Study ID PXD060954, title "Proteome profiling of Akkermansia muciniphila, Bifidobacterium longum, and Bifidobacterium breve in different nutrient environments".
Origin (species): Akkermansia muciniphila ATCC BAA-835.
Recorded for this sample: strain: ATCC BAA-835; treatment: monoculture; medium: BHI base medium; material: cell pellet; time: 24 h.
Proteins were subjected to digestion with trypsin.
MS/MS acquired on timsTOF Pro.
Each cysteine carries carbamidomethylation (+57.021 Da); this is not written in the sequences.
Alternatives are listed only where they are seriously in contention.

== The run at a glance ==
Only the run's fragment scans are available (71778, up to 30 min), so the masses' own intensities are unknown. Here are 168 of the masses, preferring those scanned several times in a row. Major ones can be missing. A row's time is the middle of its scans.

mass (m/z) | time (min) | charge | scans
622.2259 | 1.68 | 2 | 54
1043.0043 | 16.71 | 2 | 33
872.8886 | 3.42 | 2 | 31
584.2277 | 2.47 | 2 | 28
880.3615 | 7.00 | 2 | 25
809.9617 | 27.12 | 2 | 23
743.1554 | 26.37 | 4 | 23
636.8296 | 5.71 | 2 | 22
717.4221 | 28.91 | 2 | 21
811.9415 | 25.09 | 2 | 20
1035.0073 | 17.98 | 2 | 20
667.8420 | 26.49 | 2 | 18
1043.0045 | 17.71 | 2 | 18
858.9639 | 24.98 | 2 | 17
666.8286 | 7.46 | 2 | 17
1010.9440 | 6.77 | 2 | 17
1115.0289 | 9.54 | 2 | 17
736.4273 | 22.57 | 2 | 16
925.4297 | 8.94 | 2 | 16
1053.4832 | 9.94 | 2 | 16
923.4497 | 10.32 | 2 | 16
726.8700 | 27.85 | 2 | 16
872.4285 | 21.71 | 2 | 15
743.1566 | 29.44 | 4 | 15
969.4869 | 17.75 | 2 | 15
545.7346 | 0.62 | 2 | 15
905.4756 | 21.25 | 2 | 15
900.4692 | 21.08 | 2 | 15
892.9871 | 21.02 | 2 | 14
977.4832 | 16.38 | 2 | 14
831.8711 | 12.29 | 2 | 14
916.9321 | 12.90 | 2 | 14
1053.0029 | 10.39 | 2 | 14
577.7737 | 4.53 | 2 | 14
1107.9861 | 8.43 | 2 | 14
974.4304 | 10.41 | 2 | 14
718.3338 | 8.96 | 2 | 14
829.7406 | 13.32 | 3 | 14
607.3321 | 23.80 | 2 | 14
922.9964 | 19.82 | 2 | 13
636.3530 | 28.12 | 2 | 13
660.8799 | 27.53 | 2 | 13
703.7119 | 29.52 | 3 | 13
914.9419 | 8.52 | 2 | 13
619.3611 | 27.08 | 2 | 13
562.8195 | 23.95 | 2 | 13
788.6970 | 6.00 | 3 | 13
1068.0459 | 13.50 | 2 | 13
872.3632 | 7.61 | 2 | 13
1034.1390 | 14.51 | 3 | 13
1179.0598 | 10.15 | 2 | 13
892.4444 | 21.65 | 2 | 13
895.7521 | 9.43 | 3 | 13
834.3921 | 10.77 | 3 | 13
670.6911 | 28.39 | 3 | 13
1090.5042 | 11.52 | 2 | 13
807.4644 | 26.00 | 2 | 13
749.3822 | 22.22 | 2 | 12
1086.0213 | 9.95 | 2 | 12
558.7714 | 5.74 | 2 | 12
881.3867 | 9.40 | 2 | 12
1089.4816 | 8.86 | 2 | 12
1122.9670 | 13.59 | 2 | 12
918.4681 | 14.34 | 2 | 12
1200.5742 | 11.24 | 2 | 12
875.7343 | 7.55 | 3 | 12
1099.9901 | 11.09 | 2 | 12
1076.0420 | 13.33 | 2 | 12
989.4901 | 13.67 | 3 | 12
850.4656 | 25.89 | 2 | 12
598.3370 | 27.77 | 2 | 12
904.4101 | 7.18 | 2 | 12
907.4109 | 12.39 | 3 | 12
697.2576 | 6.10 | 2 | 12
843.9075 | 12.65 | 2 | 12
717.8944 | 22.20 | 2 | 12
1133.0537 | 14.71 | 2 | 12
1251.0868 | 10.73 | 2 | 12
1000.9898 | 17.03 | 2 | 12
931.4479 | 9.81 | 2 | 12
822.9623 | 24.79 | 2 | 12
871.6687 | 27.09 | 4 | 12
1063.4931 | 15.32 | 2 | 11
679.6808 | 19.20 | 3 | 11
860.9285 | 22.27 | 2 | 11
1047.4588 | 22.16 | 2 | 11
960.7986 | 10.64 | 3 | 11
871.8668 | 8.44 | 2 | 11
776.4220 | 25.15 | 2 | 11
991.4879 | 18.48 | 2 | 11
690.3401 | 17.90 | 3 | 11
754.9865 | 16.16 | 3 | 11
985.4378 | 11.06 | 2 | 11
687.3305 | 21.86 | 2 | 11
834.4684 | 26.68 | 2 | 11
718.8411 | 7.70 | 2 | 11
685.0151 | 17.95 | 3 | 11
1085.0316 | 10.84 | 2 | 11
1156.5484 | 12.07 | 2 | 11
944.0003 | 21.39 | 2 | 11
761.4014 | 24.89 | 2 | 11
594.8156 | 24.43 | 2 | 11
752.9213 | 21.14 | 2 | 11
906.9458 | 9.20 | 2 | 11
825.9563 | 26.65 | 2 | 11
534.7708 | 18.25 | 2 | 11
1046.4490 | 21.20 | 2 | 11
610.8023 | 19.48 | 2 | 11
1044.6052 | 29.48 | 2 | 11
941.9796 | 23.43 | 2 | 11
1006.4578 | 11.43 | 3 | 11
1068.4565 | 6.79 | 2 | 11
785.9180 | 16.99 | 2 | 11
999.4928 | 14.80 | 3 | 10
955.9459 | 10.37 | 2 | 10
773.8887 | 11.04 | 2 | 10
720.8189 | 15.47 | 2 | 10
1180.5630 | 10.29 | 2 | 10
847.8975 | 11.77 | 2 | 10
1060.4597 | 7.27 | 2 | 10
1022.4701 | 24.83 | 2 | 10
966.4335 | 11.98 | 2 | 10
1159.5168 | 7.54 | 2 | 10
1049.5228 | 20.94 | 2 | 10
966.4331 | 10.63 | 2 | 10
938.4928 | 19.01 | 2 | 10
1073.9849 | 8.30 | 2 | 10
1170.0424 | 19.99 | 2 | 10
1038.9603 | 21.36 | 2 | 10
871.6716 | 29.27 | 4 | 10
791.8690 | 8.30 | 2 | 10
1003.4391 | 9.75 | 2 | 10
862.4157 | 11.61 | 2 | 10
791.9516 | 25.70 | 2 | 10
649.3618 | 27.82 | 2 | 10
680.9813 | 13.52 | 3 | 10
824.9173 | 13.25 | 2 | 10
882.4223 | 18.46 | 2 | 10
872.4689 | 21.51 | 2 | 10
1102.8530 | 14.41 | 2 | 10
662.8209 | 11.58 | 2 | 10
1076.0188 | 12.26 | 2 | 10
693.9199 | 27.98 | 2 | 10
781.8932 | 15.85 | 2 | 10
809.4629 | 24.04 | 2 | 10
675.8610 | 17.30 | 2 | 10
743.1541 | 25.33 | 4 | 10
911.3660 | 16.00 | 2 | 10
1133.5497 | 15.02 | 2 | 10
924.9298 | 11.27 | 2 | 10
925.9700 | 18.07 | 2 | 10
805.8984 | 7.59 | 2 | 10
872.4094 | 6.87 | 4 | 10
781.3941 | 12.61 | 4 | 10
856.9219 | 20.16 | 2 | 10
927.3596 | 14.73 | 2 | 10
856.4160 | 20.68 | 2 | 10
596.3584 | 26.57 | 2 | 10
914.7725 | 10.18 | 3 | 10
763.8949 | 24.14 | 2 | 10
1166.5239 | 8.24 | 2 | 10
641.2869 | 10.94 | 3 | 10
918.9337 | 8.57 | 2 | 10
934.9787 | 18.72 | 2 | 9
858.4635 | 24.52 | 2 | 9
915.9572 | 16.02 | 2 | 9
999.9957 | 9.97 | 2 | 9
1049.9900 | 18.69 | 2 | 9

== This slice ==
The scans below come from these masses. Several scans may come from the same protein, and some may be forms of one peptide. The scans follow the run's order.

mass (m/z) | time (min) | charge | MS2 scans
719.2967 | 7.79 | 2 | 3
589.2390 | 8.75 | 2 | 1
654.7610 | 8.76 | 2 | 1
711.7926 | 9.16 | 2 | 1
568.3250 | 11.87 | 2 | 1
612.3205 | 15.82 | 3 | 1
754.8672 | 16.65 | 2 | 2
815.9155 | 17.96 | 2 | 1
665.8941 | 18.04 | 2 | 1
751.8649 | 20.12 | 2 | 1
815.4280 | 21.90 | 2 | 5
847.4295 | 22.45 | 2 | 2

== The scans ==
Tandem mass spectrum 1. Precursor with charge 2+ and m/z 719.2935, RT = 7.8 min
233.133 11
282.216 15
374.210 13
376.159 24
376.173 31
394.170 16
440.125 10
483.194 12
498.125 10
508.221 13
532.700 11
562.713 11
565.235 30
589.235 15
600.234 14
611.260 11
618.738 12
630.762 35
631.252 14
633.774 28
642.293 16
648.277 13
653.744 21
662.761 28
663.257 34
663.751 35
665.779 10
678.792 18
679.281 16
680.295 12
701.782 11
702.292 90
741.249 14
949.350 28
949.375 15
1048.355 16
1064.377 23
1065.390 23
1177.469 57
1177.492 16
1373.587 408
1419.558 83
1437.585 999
Matched peaks:
y3: 394.170
y4: 508.221
y5: 565.235
y6: 702.292
y8: 949.350
y9: 1064.377
y9²⁺: 532.700
y10: 1177.469
y10²⁺: 589.235
y11²⁺: 662.761
b3: 374.210
y3-H2O: 376.159
y11-H2O²⁺: 653.744
b5-H2O: 631.252
a2: 233.133
precursor: 1437.585
y11²⁺+i: 663.257
Proposed peptides:
#1 IM[+15.9949]IDCSHGNSCK, fairly high, 90%

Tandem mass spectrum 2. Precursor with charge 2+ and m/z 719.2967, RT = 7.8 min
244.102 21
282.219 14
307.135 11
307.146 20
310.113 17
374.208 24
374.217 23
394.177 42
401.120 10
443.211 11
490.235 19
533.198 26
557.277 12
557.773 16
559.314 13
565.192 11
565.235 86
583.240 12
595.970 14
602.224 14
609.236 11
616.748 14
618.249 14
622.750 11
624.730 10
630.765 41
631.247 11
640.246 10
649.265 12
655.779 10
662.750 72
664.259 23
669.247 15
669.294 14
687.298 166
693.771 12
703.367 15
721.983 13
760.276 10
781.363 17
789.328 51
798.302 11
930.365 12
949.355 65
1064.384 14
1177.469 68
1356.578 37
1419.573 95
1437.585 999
Same precursor as scan 1 and at about the same time. The peaks in common include scan 1's b3, y3, y5, y8, y9, y10 and y11²⁺.
Matched peaks:
y2: 307.146
y3: 394.177
y5: 565.235
y7: 789.328
y8: 949.355
y9: 1064.384
y10: 1177.469
y11²⁺: 662.750
b3: 374.208
b5: 649.265
b8: 930.365
b5-H2O: 631.247
precursor-CH4SO²⁺: 687.298
precursor: 1437.585
Proposed peptides:
#1 IM[+15.9949]IDCSHGNSCK, high, 99%

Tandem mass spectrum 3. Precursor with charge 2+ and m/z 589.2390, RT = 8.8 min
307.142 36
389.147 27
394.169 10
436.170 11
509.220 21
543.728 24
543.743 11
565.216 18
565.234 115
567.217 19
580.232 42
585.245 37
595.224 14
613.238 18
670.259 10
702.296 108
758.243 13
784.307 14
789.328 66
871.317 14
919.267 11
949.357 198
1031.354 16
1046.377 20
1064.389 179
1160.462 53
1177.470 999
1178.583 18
Relative to scan 1, this peptide measures about 260.11 Da lighter. The peaks in common include scan 1's y3, y5, y6, y8 and y9.
Matched peaks:
y2: 307.142
y3: 394.169
y5: 565.234
y6: 702.296
y7: 789.328
y8: 949.357
y9: 1064.389
b3: 389.147
b5: 613.238
b6: 670.259
b7: 784.307
b8²⁺: 436.170
b9: 1031.354
y9-H2O: 1046.377
b5-H2O: 595.224
a5: 585.245
precursor-H2O²⁺: 580.232
precursor: 1177.470
Proposed peptides:
#1 IDCSHGNSCK, high, 99%

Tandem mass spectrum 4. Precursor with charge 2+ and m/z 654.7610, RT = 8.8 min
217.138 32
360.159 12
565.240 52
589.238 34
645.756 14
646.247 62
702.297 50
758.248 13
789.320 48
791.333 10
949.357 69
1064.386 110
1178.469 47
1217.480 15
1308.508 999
Against scan 3, this peptide measures about 131.04 Da heavier. Recurring here: that scan's y5, y6, y7, y8 and y9.
Matched peaks:
y5: 565.240
y6: 702.297
y7: 789.320
y8: 949.357
y9: 1064.386
y10²⁺: 589.238
b3: 360.159
a2: 217.138
precursor-H2O²⁺: 645.756
precursor-NH3²⁺: 646.247
precursor: 1308.508
Proposed peptides:
#1 MIDCSHGNSCK, high, 99%

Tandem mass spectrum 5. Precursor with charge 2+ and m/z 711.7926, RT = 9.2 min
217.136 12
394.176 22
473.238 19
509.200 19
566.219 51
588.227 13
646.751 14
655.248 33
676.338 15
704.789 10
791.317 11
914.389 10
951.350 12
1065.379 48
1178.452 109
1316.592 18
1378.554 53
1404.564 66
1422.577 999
Matched peaks:
y3: 394.176
y4: 509.200
y5: 566.219
y9: 1065.379
y10: 1178.452
y11²⁺: 655.248
b4: 473.238
b8: 914.389
y11-NH3²⁺: 646.751
a2: 217.136
precursor: 1422.577
Proposed peptides:
#1 IMIDCSHGN[+0.9840]SCK, high, 99%

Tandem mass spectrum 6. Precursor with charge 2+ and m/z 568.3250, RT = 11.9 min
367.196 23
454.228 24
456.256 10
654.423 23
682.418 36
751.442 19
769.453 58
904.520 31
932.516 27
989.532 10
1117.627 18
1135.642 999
Matched peaks:
y3: 367.196
y4: 454.228
b4: 456.256
b6: 682.418
b7: 769.453
b8: 932.516
b9: 989.532
b7-H2O: 751.442
a6: 654.423
a8: 904.520
precursor: 1135.642
Proposed peptides:
#1 LRGEIISYGK, high, 99%

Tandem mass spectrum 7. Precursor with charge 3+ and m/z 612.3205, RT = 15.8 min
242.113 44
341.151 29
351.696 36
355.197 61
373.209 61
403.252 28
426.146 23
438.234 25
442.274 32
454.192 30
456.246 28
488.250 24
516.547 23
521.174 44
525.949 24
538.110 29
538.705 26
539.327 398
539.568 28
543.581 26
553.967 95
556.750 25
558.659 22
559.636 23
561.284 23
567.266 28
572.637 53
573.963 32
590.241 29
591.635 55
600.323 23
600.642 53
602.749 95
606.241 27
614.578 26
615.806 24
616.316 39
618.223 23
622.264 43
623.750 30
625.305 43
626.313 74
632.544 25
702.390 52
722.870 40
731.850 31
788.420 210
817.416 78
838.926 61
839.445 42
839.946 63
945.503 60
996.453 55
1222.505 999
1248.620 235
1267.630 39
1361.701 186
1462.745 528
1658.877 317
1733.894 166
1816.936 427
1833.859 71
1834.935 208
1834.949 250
Matched peaks:
y4: 442.274
y5: 539.327
y6: 702.390
y6²⁺: 351.696
y7: 817.416
y8: 945.503
y11: 1248.620
y12: 1361.701
y13: 1462.745
y14²⁺: 788.420
y14³⁺: 525.949
y16: 1733.894
b4: 373.209
y11-H2O²⁺: 615.806
y13-H2O²⁺: 722.870
y15-H2O: 1658.877
b3-H2O: 242.113
b4-H2O: 355.197
b5-H2O: 456.246
precursor: 1834.949
Proposed peptides:
#1 TGTLTLSTDKDYPGIPR, high, 99%

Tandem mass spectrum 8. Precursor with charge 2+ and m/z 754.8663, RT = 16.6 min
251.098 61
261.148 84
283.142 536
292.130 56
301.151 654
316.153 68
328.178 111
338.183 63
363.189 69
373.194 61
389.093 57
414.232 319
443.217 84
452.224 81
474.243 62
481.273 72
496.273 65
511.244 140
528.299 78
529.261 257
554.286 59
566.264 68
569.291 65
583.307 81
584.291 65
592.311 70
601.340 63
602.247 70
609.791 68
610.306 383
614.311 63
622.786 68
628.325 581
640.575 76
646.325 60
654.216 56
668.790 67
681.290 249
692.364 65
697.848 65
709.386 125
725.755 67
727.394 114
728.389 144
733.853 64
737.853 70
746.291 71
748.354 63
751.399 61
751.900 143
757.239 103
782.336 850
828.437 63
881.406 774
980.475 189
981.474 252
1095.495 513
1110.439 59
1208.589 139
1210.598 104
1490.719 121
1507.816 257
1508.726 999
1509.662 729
Matched peaks:
y2: 338.183
y3: 452.224
y4: 566.264
y5: 681.290
y6: 782.336
y7: 881.406
y8: 980.475
y9: 1095.495
y10: 1208.589
y12²⁺: 697.848
b3: 301.151
b4: 414.232
b5: 529.261
b6: 628.325
b7: 727.394
b8: 828.437
b3-H2O: 283.142
b5-H2O: 511.244
b6-H2O: 610.306
b7-H2O: 709.386
precursor: 1508.726
Proposed peptides:
#1 NSVIDVVTDNNYR, high, 99%

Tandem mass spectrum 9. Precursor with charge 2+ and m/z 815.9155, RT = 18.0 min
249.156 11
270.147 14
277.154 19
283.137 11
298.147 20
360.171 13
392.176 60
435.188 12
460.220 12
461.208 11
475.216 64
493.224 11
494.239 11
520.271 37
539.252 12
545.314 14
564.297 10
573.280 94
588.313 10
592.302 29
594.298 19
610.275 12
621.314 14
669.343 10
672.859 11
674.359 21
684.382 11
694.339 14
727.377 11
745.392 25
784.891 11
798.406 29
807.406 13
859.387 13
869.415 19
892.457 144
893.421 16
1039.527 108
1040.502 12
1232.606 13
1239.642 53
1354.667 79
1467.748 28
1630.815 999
Matched peaks:
y4: 545.314
y5: 674.359
y6: 745.392
y7: 892.457
y8: 1039.527
y8²⁺: 520.271
y10: 1239.642
y11: 1354.667
y12: 1467.748
b2: 277.154
b3: 392.176
b4: 493.224
b5: 592.302
y6-H2O: 727.377
b4-H2O: 475.216
a2: 249.156
a5: 564.297
precursor-NH3²⁺: 807.406
precursor: 1630.815
Proposed peptides:
#1 YLDTVFFAEQNRK, high, 99%

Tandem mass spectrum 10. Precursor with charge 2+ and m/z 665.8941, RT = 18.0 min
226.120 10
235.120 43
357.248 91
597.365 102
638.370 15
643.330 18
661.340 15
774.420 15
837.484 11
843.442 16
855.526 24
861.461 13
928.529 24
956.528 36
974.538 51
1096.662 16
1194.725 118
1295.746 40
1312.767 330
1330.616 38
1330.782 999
Matched peaks:
y3: 357.248
y8: 855.526
y10: 1096.662
y11²⁺: 597.365
b2: 235.120
b6: 661.340
b7: 774.420
b8: 861.461
b9: 974.538
b6-H2O: 643.330
b8-H2O: 843.442
b9-H2O: 956.528
precursor: 1330.782
Proposed peptides:
#1 HPQLGQISLPLK, high, 99%

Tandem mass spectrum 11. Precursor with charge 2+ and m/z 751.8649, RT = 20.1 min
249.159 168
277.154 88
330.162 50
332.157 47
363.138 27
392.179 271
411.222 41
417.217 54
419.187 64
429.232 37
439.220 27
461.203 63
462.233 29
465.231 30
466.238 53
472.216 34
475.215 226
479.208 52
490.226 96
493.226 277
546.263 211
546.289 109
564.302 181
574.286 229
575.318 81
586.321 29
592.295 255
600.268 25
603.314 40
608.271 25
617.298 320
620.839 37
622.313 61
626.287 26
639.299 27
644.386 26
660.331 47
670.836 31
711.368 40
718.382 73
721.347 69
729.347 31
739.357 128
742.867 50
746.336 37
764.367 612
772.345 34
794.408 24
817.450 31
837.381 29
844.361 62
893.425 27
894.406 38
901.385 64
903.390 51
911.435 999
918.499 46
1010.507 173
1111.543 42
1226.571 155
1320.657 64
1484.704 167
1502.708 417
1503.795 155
Relative to scan 9, this peptide measures about 128.10 Da lighter. Recurring here: scan 9's b2, b3, b4 and b5. Moved by the same mass: that scan's y4 to 417.217 (y3 here), y5 to 546.263 (y4 here), y6 to 617.298 (y5 here), y7 to 764.367 (y6 here), y8 to 911.435 (y7 here).
Matched peaks:
y3: 417.217
y4: 546.263
y5: 617.298
y6: 764.367
y7: 911.435
y8: 1010.507
y9: 1111.543
y10: 1226.571
b2: 277.154
b3: 392.179
b4: 493.226
b5: 592.295
b6: 739.357
y5-NH3: 600.268
y7-H2O: 893.425
y7-NH3: 894.406
b4-H2O: 475.215
b5-H2O: 574.286
b6-H2O: 721.347
a2: 249.159
a4: 465.231
a5: 564.302
a6: 711.368
precursor-H2O²⁺: 742.867
int. LDT: 330.162
int. LDTV: 429.232
Proposed peptides:
#1 YLDTVFFAEQNR, high, 99%

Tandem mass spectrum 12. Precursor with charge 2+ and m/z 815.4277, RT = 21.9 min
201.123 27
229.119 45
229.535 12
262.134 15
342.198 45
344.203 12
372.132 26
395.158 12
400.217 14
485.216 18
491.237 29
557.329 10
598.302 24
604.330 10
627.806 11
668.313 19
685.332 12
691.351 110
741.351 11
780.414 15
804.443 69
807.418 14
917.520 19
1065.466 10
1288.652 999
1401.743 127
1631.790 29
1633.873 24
Matched peaks:
y4: 491.237
y5: 604.330
y6: 691.351
y7: 804.443
y8: 917.520
y11: 1288.652
y12: 1401.743
b2: 229.119
b3: 342.198
a2: 201.123
int. PCN: 372.132
int. IPCN: 485.216
int. PCNII: 598.302
int. PCNIIS: 685.332
Proposed peptides:
#1 DIIPCNIISITQDK, high, 99%

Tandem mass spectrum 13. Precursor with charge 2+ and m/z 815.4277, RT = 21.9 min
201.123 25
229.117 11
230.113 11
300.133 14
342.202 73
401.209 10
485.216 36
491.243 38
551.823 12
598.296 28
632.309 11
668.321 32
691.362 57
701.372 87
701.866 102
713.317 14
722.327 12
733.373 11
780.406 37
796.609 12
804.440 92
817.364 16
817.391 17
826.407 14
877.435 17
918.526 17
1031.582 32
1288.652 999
The same precursor as scan 12 and at about the same time. Shared peaks include scan 12's b2, b3, y4, y6, y7 and y11.
Matched peaks:
y4: 491.243
y6: 691.362
y7: 804.440
y9: 1031.582
y11: 1288.652
y12²⁺: 701.372
b2: 229.117
b3: 342.202
b6: 713.317
b7: 826.407
a2: 201.123
int. TQ: 230.113
int. IPCN: 485.216
int. PCNII: 598.296
Proposed peptides:
#1 DIIPCNIISITQDK, high, 99%

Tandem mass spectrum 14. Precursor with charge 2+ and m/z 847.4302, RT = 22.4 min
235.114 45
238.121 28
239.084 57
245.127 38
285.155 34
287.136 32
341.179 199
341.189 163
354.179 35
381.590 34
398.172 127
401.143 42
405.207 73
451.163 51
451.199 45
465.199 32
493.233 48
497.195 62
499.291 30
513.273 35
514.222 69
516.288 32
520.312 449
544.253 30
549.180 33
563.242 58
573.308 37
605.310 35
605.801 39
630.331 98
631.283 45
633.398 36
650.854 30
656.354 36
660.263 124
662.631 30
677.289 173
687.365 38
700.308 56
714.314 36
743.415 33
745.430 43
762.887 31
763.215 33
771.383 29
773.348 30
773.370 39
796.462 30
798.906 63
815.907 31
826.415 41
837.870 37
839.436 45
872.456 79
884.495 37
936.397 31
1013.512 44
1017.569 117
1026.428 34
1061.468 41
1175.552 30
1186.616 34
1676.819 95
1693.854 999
Matched peaks:
y4: 520.312
y5: 633.398
y8: 1017.569
b3: 285.155
b5: 514.222
b6: 677.289
b9: 1061.468
b5-NH3: 497.195
b6-NH3: 660.263
precursor: 1693.854
int. GNND: 401.143
Proposed peptides:
#1 LGNNDYPTWIPLYK, fairly high, 90%

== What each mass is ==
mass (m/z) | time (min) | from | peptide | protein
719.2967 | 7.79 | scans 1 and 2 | IM[+15.9949]IDCSHGNSCK | Phospho-2-dehydro-3-deoxyheptonate aldolase (B2UQ45)
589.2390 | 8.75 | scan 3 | IDCSHGNSCK | Phospho-2-dehydro-3-deoxyheptonate aldolase (B2UQ45)
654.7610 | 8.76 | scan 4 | MIDCSHGNSCK | Phospho-2-dehydro-3-deoxyheptonate aldolase (B2UQ45)
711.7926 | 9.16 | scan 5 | IMIDCSHGN[+0.9840]SCK | Phospho-2-dehydro-3-deoxyheptonate aldolase (B2UQ45)
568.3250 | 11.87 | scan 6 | LRGEIISYGK | Uncharacterized protein (B2UNT3)
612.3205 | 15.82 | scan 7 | TGTLTLSTDKDYPGIPR | Uncharacterized protein (B2UNT3)
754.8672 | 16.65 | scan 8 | NSVIDVVTDNNYR | Uncharacterized protein (B2UNT3)
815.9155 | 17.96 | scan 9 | YLDTVFFAEQNRK | Uncharacterized protein (B2UNT3)
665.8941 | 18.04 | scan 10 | HPQLGQISLPLK | Uncharacterized protein (B2UNT3)
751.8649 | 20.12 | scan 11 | YLDTVFFAEQNR | Uncharacterized protein (B2UNT3)
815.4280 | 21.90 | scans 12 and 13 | DIIPCNIISITQDK | Uncharacterized protein (B2UNT3)
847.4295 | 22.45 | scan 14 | LGNNDYPTWIPLYK | Uncharacterized protein (B2UNT3)

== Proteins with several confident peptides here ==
- Scans 1, 2, 3, 4 and 5: 3 peptides of Phospho-2-dehydro-3-deoxyheptonate aldolase (Amuc_0744, B2UQ45). These scans cover residues 264-275 of its 355 residues.
- Scans 6, 7, 8, 9, 10, 11, 12, 13 and 14: 8 peptides of Uncharacterized protein (Amuc_1988, B2UNT3). These scans cover residues 22-44, 92-105, 182-195, 380-396, 404-416 and 451-462 of its 480 residues.